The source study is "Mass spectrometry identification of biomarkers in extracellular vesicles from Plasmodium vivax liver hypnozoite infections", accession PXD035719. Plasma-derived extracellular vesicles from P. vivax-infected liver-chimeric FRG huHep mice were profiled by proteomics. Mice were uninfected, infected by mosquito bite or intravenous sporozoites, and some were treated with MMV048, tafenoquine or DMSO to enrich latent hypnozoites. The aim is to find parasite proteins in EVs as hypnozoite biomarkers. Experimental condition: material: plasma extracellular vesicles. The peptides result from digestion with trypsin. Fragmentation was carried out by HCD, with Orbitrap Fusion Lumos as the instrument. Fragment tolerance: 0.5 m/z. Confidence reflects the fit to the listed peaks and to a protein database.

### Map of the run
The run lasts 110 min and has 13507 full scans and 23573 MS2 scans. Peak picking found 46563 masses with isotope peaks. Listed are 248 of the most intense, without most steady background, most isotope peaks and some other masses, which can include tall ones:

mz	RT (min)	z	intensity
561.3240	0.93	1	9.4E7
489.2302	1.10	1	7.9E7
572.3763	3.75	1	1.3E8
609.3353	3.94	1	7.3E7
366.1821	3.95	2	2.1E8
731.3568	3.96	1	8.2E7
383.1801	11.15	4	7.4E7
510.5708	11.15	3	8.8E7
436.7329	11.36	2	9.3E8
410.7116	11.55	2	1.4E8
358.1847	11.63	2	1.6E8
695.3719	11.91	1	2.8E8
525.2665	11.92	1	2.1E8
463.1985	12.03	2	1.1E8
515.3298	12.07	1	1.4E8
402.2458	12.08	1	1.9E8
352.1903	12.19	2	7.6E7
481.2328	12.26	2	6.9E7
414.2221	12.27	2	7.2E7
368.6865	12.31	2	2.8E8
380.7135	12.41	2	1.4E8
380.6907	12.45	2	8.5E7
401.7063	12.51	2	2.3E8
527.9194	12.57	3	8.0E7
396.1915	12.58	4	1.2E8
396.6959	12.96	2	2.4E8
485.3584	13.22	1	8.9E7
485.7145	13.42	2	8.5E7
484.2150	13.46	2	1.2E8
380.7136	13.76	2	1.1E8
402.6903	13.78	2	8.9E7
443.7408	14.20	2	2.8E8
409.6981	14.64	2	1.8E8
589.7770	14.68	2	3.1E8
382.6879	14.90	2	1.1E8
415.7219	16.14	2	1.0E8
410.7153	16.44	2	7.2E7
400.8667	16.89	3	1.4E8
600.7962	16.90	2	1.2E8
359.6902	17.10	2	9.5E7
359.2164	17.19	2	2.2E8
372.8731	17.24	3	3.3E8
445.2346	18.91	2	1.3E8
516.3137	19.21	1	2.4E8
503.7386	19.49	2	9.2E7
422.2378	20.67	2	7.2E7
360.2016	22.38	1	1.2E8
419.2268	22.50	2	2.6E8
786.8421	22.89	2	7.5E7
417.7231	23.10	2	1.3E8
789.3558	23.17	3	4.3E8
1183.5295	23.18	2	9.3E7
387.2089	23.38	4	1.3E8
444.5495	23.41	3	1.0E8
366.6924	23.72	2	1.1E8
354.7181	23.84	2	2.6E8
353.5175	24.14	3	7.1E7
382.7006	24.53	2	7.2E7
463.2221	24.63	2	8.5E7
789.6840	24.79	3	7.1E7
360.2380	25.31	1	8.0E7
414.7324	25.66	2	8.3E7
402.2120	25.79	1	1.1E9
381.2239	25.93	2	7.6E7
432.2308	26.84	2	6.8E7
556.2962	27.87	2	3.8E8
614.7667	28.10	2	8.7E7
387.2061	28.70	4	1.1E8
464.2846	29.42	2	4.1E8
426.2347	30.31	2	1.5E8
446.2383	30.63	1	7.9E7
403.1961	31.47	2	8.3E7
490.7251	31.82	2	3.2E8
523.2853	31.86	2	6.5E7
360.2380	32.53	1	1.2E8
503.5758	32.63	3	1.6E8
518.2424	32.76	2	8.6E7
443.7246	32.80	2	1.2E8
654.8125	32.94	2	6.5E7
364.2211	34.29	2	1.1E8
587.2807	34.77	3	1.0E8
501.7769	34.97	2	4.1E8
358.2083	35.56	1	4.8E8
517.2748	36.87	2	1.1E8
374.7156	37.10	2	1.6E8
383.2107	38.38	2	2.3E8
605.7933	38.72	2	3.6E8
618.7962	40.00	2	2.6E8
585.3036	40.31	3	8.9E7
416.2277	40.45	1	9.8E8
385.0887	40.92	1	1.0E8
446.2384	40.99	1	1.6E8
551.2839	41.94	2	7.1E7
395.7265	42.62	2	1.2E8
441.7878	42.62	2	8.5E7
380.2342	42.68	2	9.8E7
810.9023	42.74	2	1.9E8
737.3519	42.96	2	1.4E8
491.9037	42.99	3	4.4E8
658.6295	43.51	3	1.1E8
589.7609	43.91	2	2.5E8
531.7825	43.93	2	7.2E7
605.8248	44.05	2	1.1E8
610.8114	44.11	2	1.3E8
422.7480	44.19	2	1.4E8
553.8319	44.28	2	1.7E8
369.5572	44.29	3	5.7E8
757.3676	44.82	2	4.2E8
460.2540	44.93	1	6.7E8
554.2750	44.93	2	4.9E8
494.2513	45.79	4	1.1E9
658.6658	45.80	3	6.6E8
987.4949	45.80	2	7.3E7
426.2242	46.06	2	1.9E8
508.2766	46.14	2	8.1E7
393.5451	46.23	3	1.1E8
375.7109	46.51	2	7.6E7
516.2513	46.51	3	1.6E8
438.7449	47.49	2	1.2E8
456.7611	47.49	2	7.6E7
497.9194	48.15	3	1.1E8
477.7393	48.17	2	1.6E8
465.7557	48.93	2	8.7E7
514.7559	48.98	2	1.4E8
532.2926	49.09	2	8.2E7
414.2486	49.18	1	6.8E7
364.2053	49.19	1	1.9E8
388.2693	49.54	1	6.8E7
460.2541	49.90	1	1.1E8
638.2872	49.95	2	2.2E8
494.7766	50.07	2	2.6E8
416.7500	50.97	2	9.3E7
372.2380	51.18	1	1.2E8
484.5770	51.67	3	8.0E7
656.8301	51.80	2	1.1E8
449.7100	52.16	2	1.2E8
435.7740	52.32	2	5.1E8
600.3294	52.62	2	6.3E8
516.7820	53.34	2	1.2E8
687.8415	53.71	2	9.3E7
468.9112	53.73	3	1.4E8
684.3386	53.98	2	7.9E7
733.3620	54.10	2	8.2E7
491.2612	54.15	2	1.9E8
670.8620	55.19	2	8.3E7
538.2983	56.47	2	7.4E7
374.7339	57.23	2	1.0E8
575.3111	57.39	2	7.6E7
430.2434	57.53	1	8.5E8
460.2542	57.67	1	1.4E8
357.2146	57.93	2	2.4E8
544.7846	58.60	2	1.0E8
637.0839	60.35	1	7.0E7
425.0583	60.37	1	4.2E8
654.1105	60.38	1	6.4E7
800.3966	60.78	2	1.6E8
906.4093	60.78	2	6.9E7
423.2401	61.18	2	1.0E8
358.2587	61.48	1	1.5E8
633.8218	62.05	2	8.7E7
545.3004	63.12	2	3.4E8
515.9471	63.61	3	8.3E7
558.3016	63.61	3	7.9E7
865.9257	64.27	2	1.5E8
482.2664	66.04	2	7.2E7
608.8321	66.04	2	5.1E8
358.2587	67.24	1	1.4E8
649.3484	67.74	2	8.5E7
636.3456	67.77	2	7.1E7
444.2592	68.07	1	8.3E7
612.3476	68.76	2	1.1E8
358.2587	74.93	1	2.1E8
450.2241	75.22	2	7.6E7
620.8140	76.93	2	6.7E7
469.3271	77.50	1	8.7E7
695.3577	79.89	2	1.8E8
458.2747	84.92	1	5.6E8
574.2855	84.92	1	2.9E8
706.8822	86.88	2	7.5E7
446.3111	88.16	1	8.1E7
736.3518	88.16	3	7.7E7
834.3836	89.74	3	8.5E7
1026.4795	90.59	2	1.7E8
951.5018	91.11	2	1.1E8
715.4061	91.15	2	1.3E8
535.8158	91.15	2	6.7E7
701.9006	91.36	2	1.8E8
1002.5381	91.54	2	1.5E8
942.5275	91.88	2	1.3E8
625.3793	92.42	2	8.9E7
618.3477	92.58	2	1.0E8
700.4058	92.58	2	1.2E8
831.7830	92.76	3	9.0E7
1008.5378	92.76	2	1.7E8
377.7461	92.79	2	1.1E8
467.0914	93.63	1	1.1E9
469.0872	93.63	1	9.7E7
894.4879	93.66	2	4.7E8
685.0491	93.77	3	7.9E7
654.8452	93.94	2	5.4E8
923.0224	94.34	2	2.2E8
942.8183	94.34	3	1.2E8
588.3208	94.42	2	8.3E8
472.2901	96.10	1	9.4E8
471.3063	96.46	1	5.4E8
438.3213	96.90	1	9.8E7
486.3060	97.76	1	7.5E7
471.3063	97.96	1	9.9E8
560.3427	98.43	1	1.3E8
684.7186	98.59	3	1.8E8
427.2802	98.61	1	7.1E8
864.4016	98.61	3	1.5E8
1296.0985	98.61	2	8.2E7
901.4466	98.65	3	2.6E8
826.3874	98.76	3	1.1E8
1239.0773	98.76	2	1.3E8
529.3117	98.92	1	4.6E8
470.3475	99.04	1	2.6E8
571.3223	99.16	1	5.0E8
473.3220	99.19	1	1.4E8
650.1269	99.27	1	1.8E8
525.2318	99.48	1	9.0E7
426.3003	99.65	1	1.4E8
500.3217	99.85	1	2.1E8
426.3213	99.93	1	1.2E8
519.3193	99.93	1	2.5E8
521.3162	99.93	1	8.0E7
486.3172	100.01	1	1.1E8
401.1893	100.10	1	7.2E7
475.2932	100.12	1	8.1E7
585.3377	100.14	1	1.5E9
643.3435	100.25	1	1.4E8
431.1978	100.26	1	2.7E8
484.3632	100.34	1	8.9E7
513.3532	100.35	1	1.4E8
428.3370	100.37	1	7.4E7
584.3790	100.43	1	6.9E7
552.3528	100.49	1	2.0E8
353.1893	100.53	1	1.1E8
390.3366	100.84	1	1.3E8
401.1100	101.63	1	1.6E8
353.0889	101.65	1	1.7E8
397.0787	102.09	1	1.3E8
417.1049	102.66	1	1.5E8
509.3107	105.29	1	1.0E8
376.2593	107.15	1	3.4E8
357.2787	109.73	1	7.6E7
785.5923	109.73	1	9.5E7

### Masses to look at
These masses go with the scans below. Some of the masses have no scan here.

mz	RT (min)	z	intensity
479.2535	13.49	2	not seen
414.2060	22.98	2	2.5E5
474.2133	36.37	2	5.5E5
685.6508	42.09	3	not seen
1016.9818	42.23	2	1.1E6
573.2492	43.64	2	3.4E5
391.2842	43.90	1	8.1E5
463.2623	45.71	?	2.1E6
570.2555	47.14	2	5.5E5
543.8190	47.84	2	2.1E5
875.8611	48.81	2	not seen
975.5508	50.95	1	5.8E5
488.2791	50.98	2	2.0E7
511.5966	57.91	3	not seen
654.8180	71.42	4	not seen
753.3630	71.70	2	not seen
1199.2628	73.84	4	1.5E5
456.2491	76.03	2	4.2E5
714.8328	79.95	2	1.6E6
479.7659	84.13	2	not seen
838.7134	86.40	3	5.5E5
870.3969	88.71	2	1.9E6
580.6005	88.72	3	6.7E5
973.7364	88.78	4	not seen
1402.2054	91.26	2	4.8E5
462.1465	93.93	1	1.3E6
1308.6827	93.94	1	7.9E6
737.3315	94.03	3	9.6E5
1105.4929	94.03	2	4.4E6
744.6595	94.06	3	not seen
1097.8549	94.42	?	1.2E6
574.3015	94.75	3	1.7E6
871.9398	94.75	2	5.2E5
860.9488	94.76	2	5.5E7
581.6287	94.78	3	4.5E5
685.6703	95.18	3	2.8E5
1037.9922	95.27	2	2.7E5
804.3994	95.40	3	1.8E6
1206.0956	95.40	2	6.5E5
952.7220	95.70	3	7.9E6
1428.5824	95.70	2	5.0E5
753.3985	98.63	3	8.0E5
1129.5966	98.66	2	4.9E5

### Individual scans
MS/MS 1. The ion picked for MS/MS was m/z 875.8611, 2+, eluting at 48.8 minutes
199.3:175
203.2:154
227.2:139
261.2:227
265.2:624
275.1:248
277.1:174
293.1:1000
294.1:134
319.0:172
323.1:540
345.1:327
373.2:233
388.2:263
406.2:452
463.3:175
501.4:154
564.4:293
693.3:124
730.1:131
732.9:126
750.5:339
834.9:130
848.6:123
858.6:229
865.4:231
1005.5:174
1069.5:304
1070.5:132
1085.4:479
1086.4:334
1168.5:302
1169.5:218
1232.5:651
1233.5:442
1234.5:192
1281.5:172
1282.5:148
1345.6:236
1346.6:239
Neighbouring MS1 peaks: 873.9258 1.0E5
Ion assignments: 261.2 y(2); 463.3 y(4); 564.4 y(5); 693.3 y(6); 750.5 y(7); 865.4 y(8); 1085.4 y(10); 1232.5 y(11); 1345.6 y(12); 730.1 y(13) 2+; 293.1 b(2); 406.2 b(3); 275.1 b(2)-H2O; 388.2 b(3)-H2O; 501.4 b(4)-H2O; 265.2 a(2); 1086.4 y(10) iso1; 1233.5 y(11) iso1; 1346.6 y(12) iso1
Candidate: EYLIM(+15.99)GM(+31.99)DGETSDNK
Chance of being right: 90%

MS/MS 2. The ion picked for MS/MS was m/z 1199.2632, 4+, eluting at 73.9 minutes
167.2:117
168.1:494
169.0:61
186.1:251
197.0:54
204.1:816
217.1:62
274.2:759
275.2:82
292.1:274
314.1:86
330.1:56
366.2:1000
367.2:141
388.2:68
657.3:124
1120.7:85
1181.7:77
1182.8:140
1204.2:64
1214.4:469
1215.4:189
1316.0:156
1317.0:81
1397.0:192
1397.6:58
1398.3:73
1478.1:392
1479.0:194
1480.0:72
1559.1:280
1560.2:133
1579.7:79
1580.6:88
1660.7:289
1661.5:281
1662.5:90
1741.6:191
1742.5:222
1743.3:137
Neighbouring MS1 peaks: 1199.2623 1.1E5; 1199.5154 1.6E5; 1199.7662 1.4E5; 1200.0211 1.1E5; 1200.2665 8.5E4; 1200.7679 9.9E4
Ion assignments: none made
Candidate: unassigned

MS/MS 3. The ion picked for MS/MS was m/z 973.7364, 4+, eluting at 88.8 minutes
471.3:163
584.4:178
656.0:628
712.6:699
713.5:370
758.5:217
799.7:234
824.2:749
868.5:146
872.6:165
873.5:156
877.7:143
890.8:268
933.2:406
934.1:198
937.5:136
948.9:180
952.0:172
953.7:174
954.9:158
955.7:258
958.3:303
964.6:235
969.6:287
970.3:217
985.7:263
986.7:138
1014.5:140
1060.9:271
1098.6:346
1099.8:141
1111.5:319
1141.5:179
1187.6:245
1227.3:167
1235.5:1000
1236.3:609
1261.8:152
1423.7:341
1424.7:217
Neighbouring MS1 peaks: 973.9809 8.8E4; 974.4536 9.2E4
Ion assignments: 758.5 y(8); 872.6 y(9); 985.7 y(10); 1261.8 y(12); 799.7 y(15) 2+; 1014.5 y(19) 2+; 1111.5 y(21) 2+; 1235.5 y(23) 2+; 824.2 y(23) 3+; 1060.9 y(29) 3+; 1141.5 y(31) 3+; 471.3 b(4); 584.4 b(5); 656.0 b(11) 2+; 1423.7 b(12); 712.6 b(12) 2+; 1098.6 y(11) or b(19) 2+; 969.6 p-H2O 4+; 986.7 y(10) iso1
Candidate: SFVHLEPM[+15.9949]SHELPC[+47.9847]GHTQTVQAHYILNGGTLLGLK
Chance of being right: 30%

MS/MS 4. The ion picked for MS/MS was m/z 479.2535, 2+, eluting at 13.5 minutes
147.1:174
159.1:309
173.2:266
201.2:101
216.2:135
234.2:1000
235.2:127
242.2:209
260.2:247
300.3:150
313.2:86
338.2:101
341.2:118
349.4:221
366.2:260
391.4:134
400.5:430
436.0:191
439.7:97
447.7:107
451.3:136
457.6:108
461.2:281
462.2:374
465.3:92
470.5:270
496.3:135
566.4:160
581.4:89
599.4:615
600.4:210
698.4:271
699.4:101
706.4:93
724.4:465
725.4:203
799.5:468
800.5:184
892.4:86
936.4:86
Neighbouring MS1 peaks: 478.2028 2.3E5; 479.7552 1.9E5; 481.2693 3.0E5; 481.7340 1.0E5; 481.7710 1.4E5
Ion assignments: 147.1 y(1); 234.2 y(2); 462.2 y(4); 599.4 y(5); 300.3 y(5) 2+; 698.4 y(6); 799.5 y(7); 400.5 y(7) 2+; 436.0 y(8) 2+; 159.1 b(2); 260.2 b(3); 496.3 b(5); 724.4 b(7); 216.2 y(2)-H2O; 242.2 b(3)-H2O; 341.2 b(4)-H2O; 706.4 b(7)-H2O; 581.4 y(5)-H2O or a(6); 470.5 p-H2O 2+; 600.4 y(5) iso1; 699.4 y(6) iso1; 725.4 b(7) iso1; 800.5 y(7) iso1
Candidate: SATVHLDSK
Chance of being right: 99%

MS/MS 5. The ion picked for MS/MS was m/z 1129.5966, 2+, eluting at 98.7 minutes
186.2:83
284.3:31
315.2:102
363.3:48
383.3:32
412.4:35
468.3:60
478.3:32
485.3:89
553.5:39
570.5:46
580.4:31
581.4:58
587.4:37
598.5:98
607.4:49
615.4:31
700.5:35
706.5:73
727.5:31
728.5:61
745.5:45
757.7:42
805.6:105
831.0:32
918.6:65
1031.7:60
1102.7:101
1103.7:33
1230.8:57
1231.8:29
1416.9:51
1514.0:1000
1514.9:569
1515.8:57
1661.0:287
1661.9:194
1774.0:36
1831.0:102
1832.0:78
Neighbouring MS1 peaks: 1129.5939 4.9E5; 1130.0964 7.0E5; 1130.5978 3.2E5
Ion assignments: 363.3 y(3); 478.3 y(4); 607.4 y(5); 706.5 y(6); 805.6 y(7); 918.6 y(8); 1031.7 y(9); 1102.7 y(10); 1230.8 y(11); 1416.9 y(12); 1514.0 y(13); 757.7 y(13) 2+; 1661.0 y(14); 831.0 y(14) 2+; 1774.0 y(15); 1831.0 y(16); 186.2 b(2); 315.2 b(3); 485.3 b(5); 598.5 b(6); 745.5 b(7); 468.3 b(5)-NH3; 580.4 b(6)-H2O; 581.4 b(6)-NH3; 727.5 b(7)-H2O; 728.5 b(7)-NH3; 570.5 a(6); 1103.7 y(10) iso1; 1231.8 y(11) iso1; 1514.9 y(13) iso1; 1661.9 y(14) iso1; 1832.0 y(16) iso1
Candidate: NAELGLFPWQALIVVEDTSR
Chance of being right: 99%

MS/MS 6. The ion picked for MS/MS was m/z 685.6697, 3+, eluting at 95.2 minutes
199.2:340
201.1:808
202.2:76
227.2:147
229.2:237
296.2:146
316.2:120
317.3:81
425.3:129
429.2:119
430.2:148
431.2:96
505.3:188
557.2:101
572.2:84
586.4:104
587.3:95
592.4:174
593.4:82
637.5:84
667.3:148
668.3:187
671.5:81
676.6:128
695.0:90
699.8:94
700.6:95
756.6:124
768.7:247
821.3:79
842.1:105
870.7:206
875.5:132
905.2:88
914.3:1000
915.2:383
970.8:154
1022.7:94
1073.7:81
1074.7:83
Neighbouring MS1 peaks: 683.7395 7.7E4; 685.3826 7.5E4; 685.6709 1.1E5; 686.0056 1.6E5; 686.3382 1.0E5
Ion assignments: 505.3 y(4); 592.4 y(5); 875.5 y(8); 1022.7 y(9); 637.5 y(11) 2+; 425.3 y(11) 3+; 695.0 y(12) 2+; 768.7 y(13) 2+; 842.1 y(14) 2+; 870.7 y(15) 2+; 914.3 y(16) 2+; 970.8 y(17) 2+; 229.2 b(2); 316.2 b(3); 667.3 b(6); 201.1 a(2); 593.4 y(5) iso1
Candidate: DLSGFFDNHFGLISPNFK
Chance of being right: 99%

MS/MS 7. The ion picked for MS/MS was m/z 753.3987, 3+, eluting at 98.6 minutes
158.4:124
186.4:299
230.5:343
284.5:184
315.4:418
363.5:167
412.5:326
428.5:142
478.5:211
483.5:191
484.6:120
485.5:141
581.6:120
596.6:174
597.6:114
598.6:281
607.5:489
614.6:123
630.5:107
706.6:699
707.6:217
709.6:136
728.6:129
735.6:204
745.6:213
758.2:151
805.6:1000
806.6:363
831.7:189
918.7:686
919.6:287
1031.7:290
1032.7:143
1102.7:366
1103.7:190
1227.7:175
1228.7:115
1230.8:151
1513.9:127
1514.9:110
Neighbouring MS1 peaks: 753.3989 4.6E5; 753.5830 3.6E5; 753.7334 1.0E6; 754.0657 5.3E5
The same neutral mass as scan 5, in a different charge state and at about the same time. Shared peaks include scan 5's y(5), y(6), y(7), y(8), y(9), y(10), y(11) and y(13).
Ion assignments: 363.5 y(3); 478.5 y(4); 607.5 y(5); 706.6 y(6); 805.6 y(7); 918.7 y(8); 1031.7 y(9); 1102.7 y(10); 1230.8 y(11); 1513.9 y(13); 186.4 b(2); 315.4 b(3); 428.5 b(4); 485.5 b(5); 598.6 b(6); 745.6 b(7); 1227.7 b(11); 614.6 b(11) 2+; 581.6 b(6)-NH3; 728.6 b(7)-NH3; 707.6 y(6) iso1; 806.6 y(7) iso1; 919.6 y(8) iso1; 1032.7 y(9) iso1; 1103.7 y(10) iso1; 1228.7 b(11) iso1; 1514.9 y(13) iso1
Candidate: NAELGLFPWQALIVVEDTSR
Chance of being right: 99%

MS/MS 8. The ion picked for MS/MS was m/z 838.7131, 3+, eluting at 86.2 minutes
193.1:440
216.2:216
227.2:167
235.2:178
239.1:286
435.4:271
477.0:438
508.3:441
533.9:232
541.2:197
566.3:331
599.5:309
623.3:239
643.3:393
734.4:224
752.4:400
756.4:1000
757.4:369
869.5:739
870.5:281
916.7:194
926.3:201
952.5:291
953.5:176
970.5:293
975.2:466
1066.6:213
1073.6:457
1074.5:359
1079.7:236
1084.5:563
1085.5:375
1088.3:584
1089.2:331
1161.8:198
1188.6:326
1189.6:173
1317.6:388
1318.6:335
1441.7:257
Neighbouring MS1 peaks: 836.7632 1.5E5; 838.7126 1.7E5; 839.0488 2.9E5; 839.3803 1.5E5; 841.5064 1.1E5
Ion assignments: 193.1 y(2); 566.3 y(5); 1073.6 y(10); 1188.6 y(11); 1317.6 y(12); 239.1 b(2); 643.3 b(6); 756.4 b(7); 869.5 b(8); 435.4 b(8) 2+; 970.5 b(9); 1084.5 b(10); 599.5 b(11) 2+; 1441.7 b(13); 975.2 b(18) 2+; 1088.3 b(20) 2+; 1161.8 b(21) 2+; 952.5 b(9)-H2O; 1066.6 b(10)-H2O; 533.9 b(10)-H2O 2+; 916.7 b(17)-H2O 2+; 757.4 b(7) iso1; 870.5 b(8) iso1; 953.5 b(9)-H2O iso1; 1074.5 y(10) iso1; 1085.5 b(10) iso1; 1189.6 y(11) iso1; 1318.6 y(12) iso1
Candidate: THSDSDILTNIEDPSSHVPEFSS
Chance of being right: 99%

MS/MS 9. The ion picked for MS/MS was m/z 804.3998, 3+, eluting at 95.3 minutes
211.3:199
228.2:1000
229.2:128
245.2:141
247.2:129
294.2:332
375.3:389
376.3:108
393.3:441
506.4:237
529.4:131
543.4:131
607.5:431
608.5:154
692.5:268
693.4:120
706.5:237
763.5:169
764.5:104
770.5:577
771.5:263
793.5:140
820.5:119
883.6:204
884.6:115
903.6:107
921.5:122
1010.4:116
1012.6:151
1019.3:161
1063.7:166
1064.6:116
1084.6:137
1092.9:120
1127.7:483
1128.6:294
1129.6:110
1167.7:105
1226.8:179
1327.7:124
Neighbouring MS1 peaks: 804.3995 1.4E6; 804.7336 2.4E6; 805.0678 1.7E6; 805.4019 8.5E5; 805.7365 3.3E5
Ion assignments: 294.2 y(2); 393.3 y(3); 506.4 y(4); 607.5 y(5); 770.5 y(6); 883.6 y(7); 1012.6 y(8); 1127.7 y(9); 1226.8 y(10); 1327.7 y(11); 1019.3 y(18) 2+; 1092.9 y(19) 2+; 228.2 b(2); 375.3 b(3); 529.4 b(5); 692.5 b(6); 763.5 b(7); 820.5 b(8); 921.5 b(9); 1084.6 b(10); 211.3 b(2)-NH3; 1167.7 b(11)-H2O; 1010.4 b(18) 2+ or y(18)-H2O 2+; 608.5 y(5) iso1; 693.4 b(6) iso1; 764.5 b(7) iso1; 771.5 y(6) iso1; 884.6 y(7) iso1; 1128.6 y(9) iso1
Candidate: VQFPGYAGTYTVDELYTIVM(+15.99)K
Chance of being right: 99%

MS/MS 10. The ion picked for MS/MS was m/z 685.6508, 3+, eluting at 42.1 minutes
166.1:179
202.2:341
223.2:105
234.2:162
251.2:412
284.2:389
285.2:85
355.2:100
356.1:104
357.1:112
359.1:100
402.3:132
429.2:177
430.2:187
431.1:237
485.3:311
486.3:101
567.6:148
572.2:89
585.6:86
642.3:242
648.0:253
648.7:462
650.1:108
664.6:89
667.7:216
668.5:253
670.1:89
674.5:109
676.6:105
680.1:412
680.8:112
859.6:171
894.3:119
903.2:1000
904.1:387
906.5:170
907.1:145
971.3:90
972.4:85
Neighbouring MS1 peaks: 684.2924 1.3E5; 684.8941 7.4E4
Ion assignments: none made
Candidate: none found

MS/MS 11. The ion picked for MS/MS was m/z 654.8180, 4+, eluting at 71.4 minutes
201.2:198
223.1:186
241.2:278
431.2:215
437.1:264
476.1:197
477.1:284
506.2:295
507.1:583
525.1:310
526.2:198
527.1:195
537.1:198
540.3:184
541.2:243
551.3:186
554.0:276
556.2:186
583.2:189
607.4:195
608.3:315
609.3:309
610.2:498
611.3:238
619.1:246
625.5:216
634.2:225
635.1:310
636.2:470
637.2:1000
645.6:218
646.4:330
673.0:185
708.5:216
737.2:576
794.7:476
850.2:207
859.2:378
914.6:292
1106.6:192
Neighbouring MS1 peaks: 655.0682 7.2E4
Ion assignments: 1106.6 y(9); 554.0 y(9) 2+; 708.5 y(12) 2+; 737.2 y(13) 2+; 794.7 y(14) 2+; 859.2 y(15) 2+; 625.5 b(6); 607.4 b(6)-H2O; 608.3 b(6)-NH3
Candidate: QKPDGVFQEDGPVIHQEM(+31.99)IGGFR
Chance of being right: 40%

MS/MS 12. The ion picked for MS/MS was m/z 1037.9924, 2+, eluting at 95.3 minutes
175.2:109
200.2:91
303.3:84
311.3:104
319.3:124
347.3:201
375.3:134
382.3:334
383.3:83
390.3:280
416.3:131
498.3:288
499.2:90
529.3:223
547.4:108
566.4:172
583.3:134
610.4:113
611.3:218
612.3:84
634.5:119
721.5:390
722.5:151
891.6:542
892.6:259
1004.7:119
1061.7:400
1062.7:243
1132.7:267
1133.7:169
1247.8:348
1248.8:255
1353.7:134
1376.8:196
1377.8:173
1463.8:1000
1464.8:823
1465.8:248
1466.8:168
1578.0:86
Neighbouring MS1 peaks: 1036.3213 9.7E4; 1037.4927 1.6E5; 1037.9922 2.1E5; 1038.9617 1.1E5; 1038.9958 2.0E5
Ion assignments: 175.2 y(1); 375.3 y(3); 547.4 y(5); 634.5 y(6); 721.5 y(7); 891.6 y(9); 1004.7 y(10); 1061.7 y(11); 1132.7 y(12); 1247.8 y(13); 1376.8 y(14); 1463.8 y(15); 200.2 b(3); 347.3 b(4); 529.3 y(5)-H2O; 319.3 a(4); 722.5 y(7) iso1; 892.6 y(9) iso1; 1062.7 y(11) iso1; 1133.7 y(12) iso1; 1248.8 y(13) iso1; 1377.8 y(14) iso1; 1464.8 y(15) iso1
Candidate: AGAFC[+45.9877]LSEDAGLGISSTASLR selected as M+3
Chance of being right: 90%

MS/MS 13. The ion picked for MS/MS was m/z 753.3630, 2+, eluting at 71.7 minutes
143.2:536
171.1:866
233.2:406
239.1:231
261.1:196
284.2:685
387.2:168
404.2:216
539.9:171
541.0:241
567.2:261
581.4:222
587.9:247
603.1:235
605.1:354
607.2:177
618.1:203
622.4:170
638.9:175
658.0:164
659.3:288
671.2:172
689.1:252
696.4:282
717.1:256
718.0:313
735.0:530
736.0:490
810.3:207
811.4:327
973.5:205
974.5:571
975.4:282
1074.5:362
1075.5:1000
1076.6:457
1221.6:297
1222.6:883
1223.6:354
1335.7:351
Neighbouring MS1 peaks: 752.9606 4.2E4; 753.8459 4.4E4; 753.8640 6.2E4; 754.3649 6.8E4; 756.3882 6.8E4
Ion assignments: 404.2 y(3); 567.2 y(4); 696.4 y(5); 811.4 y(6); 974.5 y(7); 1075.5 y(8); 1222.6 y(9); 1335.7 y(10); 718.0 y(11) 2+; 171.1 b(2); 284.2 b(3); 810.3 b(7); 387.2 y(3)-NH3; 143.2 a(2); 975.4 y(7) iso1; 1076.6 y(8) iso1; 1223.6 y(9) iso1
Candidate: AVLFTYDQ(+0.98)YQEK
Chance of being right: 98%

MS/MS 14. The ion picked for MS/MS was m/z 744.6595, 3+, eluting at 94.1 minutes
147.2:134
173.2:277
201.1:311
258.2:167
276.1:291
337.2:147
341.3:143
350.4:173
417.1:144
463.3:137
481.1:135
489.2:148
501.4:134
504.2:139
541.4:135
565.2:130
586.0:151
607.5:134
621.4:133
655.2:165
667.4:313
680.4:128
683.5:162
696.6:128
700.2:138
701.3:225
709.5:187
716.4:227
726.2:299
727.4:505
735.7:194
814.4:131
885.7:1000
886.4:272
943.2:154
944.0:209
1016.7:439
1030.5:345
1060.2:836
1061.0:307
Ion assignments: 147.2 y(1); 276.1 y(2); 504.2 y(4); 667.4 y(5); 814.4 y(6); 1030.5 y(8); 885.7 y(14) 2+; 1016.7 y(16) 2+; 1060.2 y(17) 2+; 201.1 b(2); 463.3 b(4); 258.2 y(2)-H2O; 173.2 a(2); 943.2 y(15) 2+ or y(7)
Candidate: ISFDPQDTFESEFYLDEK with a sodium ion in place of a proton (+21.982 Da); the site is not settled
Chance of being right: 90%

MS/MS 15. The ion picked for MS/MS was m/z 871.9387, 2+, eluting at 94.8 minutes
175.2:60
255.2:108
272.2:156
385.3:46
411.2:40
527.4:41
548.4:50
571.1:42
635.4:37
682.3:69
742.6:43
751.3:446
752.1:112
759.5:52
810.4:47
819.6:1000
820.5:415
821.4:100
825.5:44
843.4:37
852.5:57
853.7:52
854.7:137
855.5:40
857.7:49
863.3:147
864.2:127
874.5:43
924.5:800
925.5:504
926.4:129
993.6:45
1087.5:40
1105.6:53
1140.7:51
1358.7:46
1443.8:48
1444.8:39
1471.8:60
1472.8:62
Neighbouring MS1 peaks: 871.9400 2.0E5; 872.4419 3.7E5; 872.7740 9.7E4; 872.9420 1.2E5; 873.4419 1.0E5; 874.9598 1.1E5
Ion assignments: 175.2 y(1); 385.3 y(3); 548.4 y(4); 635.4 y(5); 819.6 y(7); 751.3 y(13) 2+; 527.4 b(5); 924.5 b(8); 1358.7 b(12); 1471.8 b(13); 255.2 y(2)-NH3; 759.5 a(7); 993.6 a(9); 272.2 y(2) or a(3); 863.3 p-H2O 2+; 820.5 y(7) iso1; 925.5 b(8) iso1; 1472.8 b(13) iso1
Candidate: IEGNLIFDPSSYLPR plus a sodium ion in place of a proton (+21.982 Da), site not determined
Chance of being right: 90%

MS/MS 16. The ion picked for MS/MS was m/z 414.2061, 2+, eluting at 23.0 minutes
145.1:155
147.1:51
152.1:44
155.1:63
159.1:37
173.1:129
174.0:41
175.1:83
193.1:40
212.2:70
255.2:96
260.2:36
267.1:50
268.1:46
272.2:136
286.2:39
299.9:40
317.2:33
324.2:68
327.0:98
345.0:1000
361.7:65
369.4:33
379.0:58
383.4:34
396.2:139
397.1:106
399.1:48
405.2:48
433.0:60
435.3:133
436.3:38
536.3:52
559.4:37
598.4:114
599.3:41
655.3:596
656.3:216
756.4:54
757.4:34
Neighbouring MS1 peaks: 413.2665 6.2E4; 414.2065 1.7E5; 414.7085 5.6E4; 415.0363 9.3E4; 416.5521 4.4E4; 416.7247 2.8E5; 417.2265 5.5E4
Ion assignments: 175.1 y(1); 272.2 y(2); 435.3 y(3); 598.4 y(4); 655.3 y(5); 756.4 y(6); 173.1 b(2); 255.2 y(2)-NH3; 155.1 b(2)-H2O; 212.2 b(3)-H2O; 145.1 a(2); 436.3 y(3) iso1; 599.3 y(4) iso1; 656.3 y(5) iso1; 757.4 y(6) iso1
Candidate: ATGYYPR
Chance of being right: 99%

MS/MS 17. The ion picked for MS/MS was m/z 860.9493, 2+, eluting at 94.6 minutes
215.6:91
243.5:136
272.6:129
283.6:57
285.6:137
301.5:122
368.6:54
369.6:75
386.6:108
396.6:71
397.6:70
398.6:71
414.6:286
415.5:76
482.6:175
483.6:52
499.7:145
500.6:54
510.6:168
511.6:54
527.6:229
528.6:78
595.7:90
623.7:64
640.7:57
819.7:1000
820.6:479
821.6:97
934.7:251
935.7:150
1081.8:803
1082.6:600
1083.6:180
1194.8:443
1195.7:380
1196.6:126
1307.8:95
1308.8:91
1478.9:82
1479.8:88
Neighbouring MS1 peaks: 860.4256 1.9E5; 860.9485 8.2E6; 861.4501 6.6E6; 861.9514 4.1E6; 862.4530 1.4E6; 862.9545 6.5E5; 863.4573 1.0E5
Ion assignments: 819.7 y(7); 934.7 y(8); 1081.8 y(9); 1194.8 y(10); 1307.8 y(11); 1478.9 y(13); 243.5 b(2); 414.6 b(4); 527.6 b(5); 640.7 b(6); 368.6 y(3)-NH3; 396.6 b(4)-H2O; 510.6 b(5)-NH3; 623.7 b(6)-NH3; 215.6 a(2); 386.6 a(4); 499.7 a(5); 272.6 y(2) or a(3); 415.5 b(4) iso1; 511.6 b(5)-NH3 iso1; 528.6 b(5) iso1; 820.6 y(7) iso1; 935.7 y(8) iso1; 1082.6 y(9) iso1; 1195.7 y(10) iso1; 1308.8 y(11) iso1; 1479.8 y(13) iso1
Candidate: IEGNLIFDPSSYLPR
Chance of being right: 99%

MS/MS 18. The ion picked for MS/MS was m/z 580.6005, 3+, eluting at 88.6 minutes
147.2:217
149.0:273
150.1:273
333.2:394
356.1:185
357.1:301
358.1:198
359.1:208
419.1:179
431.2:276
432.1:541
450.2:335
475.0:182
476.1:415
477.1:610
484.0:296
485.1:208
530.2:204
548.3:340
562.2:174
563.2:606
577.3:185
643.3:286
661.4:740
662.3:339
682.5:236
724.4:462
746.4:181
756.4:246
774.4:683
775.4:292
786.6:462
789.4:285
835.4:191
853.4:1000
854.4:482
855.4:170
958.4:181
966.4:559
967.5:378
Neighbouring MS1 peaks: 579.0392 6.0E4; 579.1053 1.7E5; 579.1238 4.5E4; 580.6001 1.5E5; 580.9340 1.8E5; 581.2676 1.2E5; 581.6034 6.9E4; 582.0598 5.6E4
Ion assignments: 147.2 y(1); 333.2 y(2); 577.3 y(4); 724.4 y(5); 853.4 y(6); 966.4 y(7); 484.0 y(7) 2+; 419.1 b(4); 548.3 b(5); 774.4 b(7); 431.2 y(3)-NH3; 835.4 y(6)-H2O; 530.2 b(5)-H2O; 643.3 b(6)-H2O; 756.4 b(7)-H2O; 661.4 b(6) or y(10) 2+; 775.4 b(7) iso1; 854.4 y(6) iso1; 967.5 y(7) iso1
Candidate: M(+31.99)GPTELLIEM(+15.99)EDWK
Chance of being right: 85%

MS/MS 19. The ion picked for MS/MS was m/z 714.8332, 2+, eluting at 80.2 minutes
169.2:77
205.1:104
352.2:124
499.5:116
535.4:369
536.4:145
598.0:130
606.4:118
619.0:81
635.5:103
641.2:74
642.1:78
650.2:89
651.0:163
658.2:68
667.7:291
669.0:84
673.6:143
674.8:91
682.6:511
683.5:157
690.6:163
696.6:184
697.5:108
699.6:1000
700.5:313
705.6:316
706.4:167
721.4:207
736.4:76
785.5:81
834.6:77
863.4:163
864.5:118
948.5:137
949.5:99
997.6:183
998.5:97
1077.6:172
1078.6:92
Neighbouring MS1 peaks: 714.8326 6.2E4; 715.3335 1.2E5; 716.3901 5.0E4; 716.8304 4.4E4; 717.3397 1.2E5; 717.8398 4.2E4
Ion assignments: 606.4 y(5); 721.4 y(6); 834.6 y(7); 948.5 y(8); 1077.6 y(9); 641.2 y(11) 2+; 205.1 b(2); 352.2 b(3); 705.6 p-H2O 2+; 949.5 y(8) iso1; 1078.6 y(9) iso1
Candidate: M(+15.99)GFENIDNGFLR
Chance of being right: 99%

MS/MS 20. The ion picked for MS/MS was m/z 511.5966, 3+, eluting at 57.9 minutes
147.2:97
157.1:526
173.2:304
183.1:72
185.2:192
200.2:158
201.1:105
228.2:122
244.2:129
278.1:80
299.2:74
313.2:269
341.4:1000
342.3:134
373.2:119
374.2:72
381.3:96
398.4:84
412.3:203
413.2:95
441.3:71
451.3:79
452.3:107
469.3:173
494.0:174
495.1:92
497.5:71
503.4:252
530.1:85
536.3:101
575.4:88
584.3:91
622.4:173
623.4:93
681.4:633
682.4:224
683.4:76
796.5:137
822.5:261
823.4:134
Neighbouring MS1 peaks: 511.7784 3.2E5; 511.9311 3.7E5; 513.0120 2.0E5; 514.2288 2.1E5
Ion assignments: 147.2 y(1); 244.2 y(2); 469.3 y(4); 584.3 y(5); 681.4 y(6); 398.4 y(7) 2+; 185.2 b(2); 313.2 b(3); 412.3 b(4); 575.4 b(5); 451.3 y(4)-H2O; 452.3 y(4)-NH3; 157.1 a(2); 341.4 y(6) 2+ or y(3); 682.4 y(6) iso1
Candidate: AIQVYYNPDQPPK
Chance of being right: 99%

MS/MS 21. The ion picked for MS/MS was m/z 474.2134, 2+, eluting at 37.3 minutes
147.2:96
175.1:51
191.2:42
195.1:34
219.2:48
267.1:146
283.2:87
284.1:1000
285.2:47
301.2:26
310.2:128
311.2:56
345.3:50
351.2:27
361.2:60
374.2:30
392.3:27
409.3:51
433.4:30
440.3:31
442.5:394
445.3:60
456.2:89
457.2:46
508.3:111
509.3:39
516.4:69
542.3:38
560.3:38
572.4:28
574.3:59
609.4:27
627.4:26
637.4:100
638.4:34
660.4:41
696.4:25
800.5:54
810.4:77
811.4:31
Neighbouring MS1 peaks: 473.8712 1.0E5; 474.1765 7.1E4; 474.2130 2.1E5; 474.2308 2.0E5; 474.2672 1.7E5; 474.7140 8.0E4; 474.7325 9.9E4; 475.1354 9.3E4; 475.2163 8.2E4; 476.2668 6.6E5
Ion assignments: 147.2 y(1); 310.2 y(2); 409.3 y(3); 508.3 y(4); 637.4 y(5); 800.5 y(6); 311.2 b(2); 440.3 b(3); 638.4 b(5); 392.3 y(3)-NH3; 283.2 a(2); 509.3 y(4) iso1
Candidate: M(+15.99)YEVVYQ
Chance of being right: 99%

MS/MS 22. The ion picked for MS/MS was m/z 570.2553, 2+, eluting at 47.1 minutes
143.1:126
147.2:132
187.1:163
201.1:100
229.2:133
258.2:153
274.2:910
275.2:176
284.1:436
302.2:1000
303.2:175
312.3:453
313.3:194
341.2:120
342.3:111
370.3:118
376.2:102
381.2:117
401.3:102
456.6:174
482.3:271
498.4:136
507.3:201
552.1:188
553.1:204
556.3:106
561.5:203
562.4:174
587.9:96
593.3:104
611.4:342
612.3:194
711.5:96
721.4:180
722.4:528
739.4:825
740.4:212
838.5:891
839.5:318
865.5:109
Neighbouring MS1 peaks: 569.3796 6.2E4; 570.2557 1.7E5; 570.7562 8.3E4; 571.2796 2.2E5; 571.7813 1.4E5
Ion assignments: 147.2 y(1); 381.2 y(3); 482.3 y(4); 611.4 y(5); 739.4 y(6); 370.3 y(6) 2+; 838.5 y(7); 302.2 b(2); 401.3 b(3); 593.3 y(5)-H2O; 721.4 y(6)-H2O; 722.4 y(6)-NH3; 284.1 b(2)-H2O; 274.2 a(2); 561.5 p-H2O 2+; 740.4 y(6) iso1; 839.5 y(7) iso1
Candidate: DWVQETM(+31.99)AK
Chance of being right: 90%

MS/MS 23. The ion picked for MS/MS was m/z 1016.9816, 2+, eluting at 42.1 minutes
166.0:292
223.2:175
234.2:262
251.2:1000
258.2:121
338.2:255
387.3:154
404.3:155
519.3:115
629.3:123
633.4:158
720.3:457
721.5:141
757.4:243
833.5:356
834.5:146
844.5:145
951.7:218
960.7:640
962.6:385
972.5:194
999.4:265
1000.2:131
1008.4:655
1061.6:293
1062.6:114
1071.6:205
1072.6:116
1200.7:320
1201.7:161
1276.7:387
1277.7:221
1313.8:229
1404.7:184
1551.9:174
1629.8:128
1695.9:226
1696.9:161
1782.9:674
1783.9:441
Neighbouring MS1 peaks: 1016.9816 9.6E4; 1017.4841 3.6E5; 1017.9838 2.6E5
Ion assignments: 404.3 y(3); 519.3 y(4); 633.4 y(5); 720.3 y(6); 833.5 y(7); 962.6 y(8); 1061.6 y(9); 1276.7 y(11); 1404.7 y(12); 1551.9 y(13); 1695.9 y(15); 1782.9 y(16); 960.7 y(17) 2+; 251.2 b(2); 338.2 b(3); 629.3 b(6); 757.4 b(7); 844.5 b(8); 972.5 b(9); 1071.6 b(10); 1200.7 b(11); 1313.8 b(12); 1629.8 b(15); 258.2 y(2)-H2O; 387.3 y(3)-NH3; 951.7 y(17)-H2O 2+; 234.2 b(2)-NH3; 223.2 a(2); 1008.4 p-H2O 2+; 721.5 y(6) iso1; 834.5 y(7) iso1; 1062.6 y(9) iso1; 1072.6 b(10) iso1; 1201.7 b(11) iso1; 1277.7 y(11) iso1; 1696.9 y(15) iso1; 1783.9 y(16) iso1
Candidate: IHSGSFQSQVELSNDQEK
Chance of being right: 99%

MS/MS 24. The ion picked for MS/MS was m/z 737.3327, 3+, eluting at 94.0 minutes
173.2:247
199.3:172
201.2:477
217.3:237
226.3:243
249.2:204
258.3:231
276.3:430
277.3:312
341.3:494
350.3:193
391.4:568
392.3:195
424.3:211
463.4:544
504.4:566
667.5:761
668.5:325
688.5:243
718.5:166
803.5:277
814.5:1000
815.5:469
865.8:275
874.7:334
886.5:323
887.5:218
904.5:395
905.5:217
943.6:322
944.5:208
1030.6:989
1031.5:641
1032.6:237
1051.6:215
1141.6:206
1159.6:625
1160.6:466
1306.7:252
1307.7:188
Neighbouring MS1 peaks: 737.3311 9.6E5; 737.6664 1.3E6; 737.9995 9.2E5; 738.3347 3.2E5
Relative to scan 14, the neutral mass is about 21.98 Da lighter. Shared peaks include that scan's b(2), b(4), y(2), y(4), y(5), y(6) and y(8). Moved by the same mass, divided by the ion's charge: scan 14's y(14) 2+ to 874.7.
Ion assignments: 276.3 y(2); 391.4 y(3); 504.4 y(4); 667.5 y(5); 814.5 y(6); 943.6 y(7); 1030.6 y(8); 1159.6 y(9); 1306.7 y(10); 874.7 y(14) 2+; 201.2 b(2); 463.4 b(4); 688.5 b(6); 803.5 b(7); 904.5 b(8); 1051.6 b(9); 258.3 y(2)-H2O; 1141.6 y(9)-H2O; 886.5 b(8)-H2O; 173.2 a(2); 392.3 y(3) iso1; 668.5 y(5) iso1; 815.5 y(6) iso1; 905.5 b(8) iso1; 944.5 y(7) iso1; 1031.5 y(8) iso1; 1160.6 y(9) iso1; 1307.7 y(10) iso1
Candidate: ISFDPQDTFESEFYLDEK
Chance of being right: 99%

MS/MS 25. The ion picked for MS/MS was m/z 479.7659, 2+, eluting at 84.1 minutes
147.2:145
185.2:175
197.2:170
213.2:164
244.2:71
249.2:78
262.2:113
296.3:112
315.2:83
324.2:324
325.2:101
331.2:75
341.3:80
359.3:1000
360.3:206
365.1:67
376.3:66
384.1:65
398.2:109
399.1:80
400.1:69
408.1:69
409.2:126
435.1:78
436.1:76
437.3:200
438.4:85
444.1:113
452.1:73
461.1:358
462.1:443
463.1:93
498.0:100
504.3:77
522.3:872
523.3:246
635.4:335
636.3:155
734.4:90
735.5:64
Ion assignments: 147.2 y(1); 262.2 y(2); 359.3 y(3); 522.3 y(4); 635.4 y(5); 734.4 y(6); 324.2 b(3); 437.3 b(4); 244.2 y(2)-H2O; 341.3 y(3)-H2O; 504.3 y(4)-H2O; 197.2 a(2); 296.3 a(3); 360.3 y(3) iso1; 523.3 y(4) iso1; 636.3 y(5) iso1
Candidate: (-17.03)-QIVLYPDK
Chance of being right: 99%

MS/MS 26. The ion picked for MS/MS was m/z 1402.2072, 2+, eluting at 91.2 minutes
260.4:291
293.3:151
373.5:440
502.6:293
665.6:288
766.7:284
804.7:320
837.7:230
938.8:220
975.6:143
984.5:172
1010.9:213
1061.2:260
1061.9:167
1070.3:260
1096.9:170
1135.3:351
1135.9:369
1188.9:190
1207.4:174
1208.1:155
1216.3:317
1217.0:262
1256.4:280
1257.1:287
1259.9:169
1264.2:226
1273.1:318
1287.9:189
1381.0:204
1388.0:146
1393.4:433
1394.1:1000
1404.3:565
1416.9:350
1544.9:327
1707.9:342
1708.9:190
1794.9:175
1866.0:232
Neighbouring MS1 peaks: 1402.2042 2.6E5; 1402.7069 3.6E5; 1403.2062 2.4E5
Ion assignments: 260.4 y(2); 373.5 y(3); 502.6 y(4); 665.6 y(5); 766.7 y(6); 837.7 y(7); 938.8 y(8); 1096.9 y(10); 1259.9 y(11); 1388.0 y(12); 1135.3 y(20) 2+; 1256.4 y(22) 2+; 293.3 b(2); 804.7 b(6); 1188.9 b(10); 1287.9 b(11); 1416.9 b(12); 1544.9 b(13); 1707.9 b(14); 1794.9 b(15); 1866.0 b(16); 1216.3 b(21) 2+; 1273.1 b(22) 2+; 984.5 b(17) 2+ or b(8)-H2O; 1393.4 p-H2O 2+; 1708.9 b(14) iso1
Candidate: YELELRPTGEVEQYSATATYELLK
Chance of being right: 99%

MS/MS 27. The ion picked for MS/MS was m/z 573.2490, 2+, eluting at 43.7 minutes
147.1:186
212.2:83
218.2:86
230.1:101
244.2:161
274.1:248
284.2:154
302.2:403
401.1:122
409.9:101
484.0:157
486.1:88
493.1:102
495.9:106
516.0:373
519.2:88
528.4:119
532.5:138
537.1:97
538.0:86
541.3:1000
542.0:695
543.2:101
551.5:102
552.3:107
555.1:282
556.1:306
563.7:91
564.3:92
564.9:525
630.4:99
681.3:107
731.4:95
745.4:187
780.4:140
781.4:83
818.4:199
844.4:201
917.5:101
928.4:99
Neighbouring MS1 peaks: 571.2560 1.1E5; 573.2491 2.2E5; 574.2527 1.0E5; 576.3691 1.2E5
Compared with scan 22, this peptide measures about 5.99 Da heavier. Recurring here: scan 22's b(2), b(3) and y(1). Shifted by that mass: that scan's y(6) to 745.4, y(7) to 844.4.
Ion assignments: 147.1 y(1); 218.2 y(2); 745.4 y(6); 844.4 y(7); 516.0 y(8) 2+; 302.2 b(2); 401.1 b(3); 928.4 b(7); 284.2 b(2)-H2O; 274.1 a(2); 564.3 p-H2O 2+
Candidate: DWVQETM(+15.99)AK and a sodium ion in place of a proton (+21.982 Da), position not fixed by the fragments
Chance of being right: 90%

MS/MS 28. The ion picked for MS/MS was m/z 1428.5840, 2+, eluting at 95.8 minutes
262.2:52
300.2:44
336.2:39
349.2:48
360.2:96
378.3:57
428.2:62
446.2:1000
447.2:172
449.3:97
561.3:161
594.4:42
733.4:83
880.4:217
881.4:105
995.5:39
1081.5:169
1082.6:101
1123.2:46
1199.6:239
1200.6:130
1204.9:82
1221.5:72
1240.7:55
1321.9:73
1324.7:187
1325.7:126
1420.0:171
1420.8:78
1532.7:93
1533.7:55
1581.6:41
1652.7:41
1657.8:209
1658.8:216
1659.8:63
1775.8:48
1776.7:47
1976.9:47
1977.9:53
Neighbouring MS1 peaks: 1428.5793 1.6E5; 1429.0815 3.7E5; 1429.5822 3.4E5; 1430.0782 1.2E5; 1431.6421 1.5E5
Ion assignments: 262.2 y(2); 349.2 y(3); 446.2 y(4); 561.3 y(5); 733.4 y(7); 880.4 y(8); 995.5 y(9); 1199.6 y(11); 1532.7 y(14); 1775.8 y(17); 1123.2 y(22) 2+; 1204.9 y(23) 2+; 1321.9 y(25) 2+; 378.3 b(3); 449.3 b(4); 1081.5 b(10); 1324.7 b(13); 1657.8 b(16); 1976.9 b(19); 428.2 y(4)-H2O; 360.2 b(3)-H2O; 594.4 b(5)-H2O; 447.2 y(4) iso1; 881.4 y(8) iso1; 1082.6 b(10) iso1; 1200.6 y(11) iso1; 1325.7 b(13) iso1; 1533.7 y(14) iso1; 1658.8 b(16) iso1; 1776.7 y(17) iso1; 1977.9 b(19) iso1
Candidate: LTYAYFAGGDAGDAFDGFDFGDDPSDK plus a sodium ion in place of a proton (+21.982 Da), site not determined
Chance of being right: 90%

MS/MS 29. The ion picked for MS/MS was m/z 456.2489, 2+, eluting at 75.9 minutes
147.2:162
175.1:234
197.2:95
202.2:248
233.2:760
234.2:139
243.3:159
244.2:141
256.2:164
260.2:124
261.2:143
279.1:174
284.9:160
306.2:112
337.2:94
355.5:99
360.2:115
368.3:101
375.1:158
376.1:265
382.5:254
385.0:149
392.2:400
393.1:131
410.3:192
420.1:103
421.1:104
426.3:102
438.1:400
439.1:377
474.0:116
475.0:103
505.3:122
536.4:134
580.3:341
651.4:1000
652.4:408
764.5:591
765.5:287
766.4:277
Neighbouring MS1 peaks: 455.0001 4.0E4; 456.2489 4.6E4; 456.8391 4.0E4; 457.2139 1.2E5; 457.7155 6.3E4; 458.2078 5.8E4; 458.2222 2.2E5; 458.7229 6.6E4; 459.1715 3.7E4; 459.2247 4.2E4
Ion assignments: 147.2 y(1); 260.2 y(2); 536.4 y(4); 651.4 y(5); 764.5 y(6); 261.2 b(2); 376.1 b(3); 233.2 a(2); 243.3 y(2)-NH3 or b(2)-H2O
Candidate: FLDM(+31.99)LIK
Chance of being right: 85%

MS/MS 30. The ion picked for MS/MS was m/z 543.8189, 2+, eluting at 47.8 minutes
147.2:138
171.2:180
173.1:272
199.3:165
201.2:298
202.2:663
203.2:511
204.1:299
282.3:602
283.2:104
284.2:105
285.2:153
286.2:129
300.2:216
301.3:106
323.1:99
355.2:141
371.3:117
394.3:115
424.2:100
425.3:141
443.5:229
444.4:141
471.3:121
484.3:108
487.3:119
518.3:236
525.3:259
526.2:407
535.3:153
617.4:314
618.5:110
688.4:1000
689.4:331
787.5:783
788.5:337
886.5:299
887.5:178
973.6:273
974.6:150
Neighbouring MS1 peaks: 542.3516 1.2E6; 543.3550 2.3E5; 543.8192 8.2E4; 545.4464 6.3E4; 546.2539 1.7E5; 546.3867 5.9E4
Ion assignments: 147.2 y(1); 355.2 y(3); 518.3 y(4); 617.4 y(5); 688.4 y(6); 787.5 y(7); 394.3 y(7) 2+; 886.5 y(8); 973.6 y(9); 487.3 y(9) 2+; 201.2 b(2); 300.2 b(3); 282.3 b(3)-H2O; 173.1 a(2); 371.3 a(4); 618.5 y(5) iso1; 689.4 y(6) iso1; 788.5 y(7) iso1; 887.5 y(8) iso1; 974.6 y(9) iso1
Candidate: LSVVAVYHAK
Chance of being right: 99%

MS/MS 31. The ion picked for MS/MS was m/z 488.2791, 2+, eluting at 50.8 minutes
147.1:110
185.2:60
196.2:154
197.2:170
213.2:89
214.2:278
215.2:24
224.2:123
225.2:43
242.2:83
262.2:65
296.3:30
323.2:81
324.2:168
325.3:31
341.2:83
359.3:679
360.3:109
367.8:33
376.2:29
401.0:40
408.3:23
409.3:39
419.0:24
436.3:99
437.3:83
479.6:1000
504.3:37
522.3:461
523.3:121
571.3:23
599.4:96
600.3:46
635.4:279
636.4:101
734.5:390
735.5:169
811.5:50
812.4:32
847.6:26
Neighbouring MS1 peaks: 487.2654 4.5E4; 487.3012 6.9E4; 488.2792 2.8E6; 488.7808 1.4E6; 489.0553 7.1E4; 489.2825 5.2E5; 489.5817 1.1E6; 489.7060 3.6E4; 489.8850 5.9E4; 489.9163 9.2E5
Against scan 25, the neutral mass is about 17.03 Da heavier. The peaks in common include that scan's y(1), y(2), y(3), y(4), y(5) and y(6).
Ion assignments: 147.1 y(1); 262.2 y(2); 359.3 y(3); 522.3 y(4); 635.4 y(5); 734.5 y(6); 367.8 y(6) 2+; 847.6 y(7); 242.2 b(2); 504.3 y(4)-H2O; 224.2 b(2)-H2O; 323.2 b(3)-H2O; 324.2 b(3)-NH3; 436.3 b(4)-H2O; 599.4 b(5)-H2O; 811.5 b(7)-H2O; 214.2 a(2); 341.2 b(3) or y(3)-H2O; 479.6 p-H2O 2+; 360.3 y(3) iso1; 523.3 y(4) iso1; 636.4 y(5) iso1; 735.5 y(6) iso1
Candidate: QIVLYPDK
Chance of being right: 99%

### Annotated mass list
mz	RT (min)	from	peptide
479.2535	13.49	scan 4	SATVHLDSK
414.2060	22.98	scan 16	ATGYYPR
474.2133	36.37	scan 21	M(+15.99)YEVVYQ
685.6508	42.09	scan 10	unknown
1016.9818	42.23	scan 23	IHSGSFQSQVELSNDQEK
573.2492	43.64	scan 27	DWVQETM(+15.99)AK plus a sodium ion in place of a proton (+21.982 Da), site not determined
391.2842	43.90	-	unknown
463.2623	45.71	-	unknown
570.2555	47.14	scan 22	DWVQETM(+31.99)AK
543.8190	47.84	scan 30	LSVVAVYHAK
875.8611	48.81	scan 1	EYLIM(+15.99)GM(+31.99)DGETSDNK
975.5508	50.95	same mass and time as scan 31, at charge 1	QIVLYPDK
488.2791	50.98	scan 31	QIVLYPDK
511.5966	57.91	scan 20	AIQVYYNPDQPPK
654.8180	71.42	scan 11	QKPDGVFQEDGPVIHQEM(+31.99)IGGFR (only a guess)
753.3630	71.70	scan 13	AVLFTYDQ(+0.98)YQEK
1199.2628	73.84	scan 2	unknown
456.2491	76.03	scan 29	FLDM(+31.99)LIK
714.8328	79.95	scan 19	M(+15.99)GFENIDNGFLR
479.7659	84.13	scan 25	(-17.03)-QIVLYPDK
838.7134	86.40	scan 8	THSDSDILTNIEDPSSHVPEFSS
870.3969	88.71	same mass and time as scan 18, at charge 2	M(+31.99)GPTELLIEM(+15.99)EDWK
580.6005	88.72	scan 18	M(+31.99)GPTELLIEM(+15.99)EDWK
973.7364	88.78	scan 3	SFVHLEPM[+15.9949]SHELPC[+47.9847]GHTQTVQAHYILNGGTLLGLK (only a guess)
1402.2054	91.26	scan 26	YELELRPTGEVEQYSATATYELLK
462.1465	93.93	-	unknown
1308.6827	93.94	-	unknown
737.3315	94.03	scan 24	ISFDPQDTFESEFYLDEK
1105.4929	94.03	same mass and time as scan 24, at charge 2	ISFDPQDTFESEFYLDEK
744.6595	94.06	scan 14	ISFDPQDTFESEFYLDEK and a sodium ion in place of a proton (+21.982 Da), position not fixed by the fragments
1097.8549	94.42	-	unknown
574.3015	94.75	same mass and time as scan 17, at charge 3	IEGNLIFDPSSYLPR
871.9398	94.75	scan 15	IEGNLIFDPSSYLPR plus a sodium ion in place of a proton (+21.982 Da), site not determined
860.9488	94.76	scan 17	IEGNLIFDPSSYLPR
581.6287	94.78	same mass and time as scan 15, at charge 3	IEGNLIFDPSSYLPR plus a sodium ion in place of a proton (+21.982 Da), site not determined
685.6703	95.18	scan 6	DLSGFFDNHFGLISPNFK
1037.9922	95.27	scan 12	AGAFC[+45.9877]LSEDAGLGISSTASLR selected as M+3
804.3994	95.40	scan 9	VQFPGYAGTYTVDELYTIVM(+15.99)K
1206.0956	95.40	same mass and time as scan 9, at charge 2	VQFPGYAGTYTVDELYTIVM(+15.99)K
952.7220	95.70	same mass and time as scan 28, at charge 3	LTYAYFAGGDAGDAFDGFDFGDDPSDK plus a sodium ion in place of a proton (+21.982 Da), site not determined
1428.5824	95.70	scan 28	LTYAYFAGGDAGDAFDGFDFGDDPSDK, carrying a sodium ion in place of a proton (+21.982 Da) at an undetermined site
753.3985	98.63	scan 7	NAELGLFPWQALIVVEDTSR
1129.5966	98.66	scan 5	NAELGLFPWQALIVVEDTSR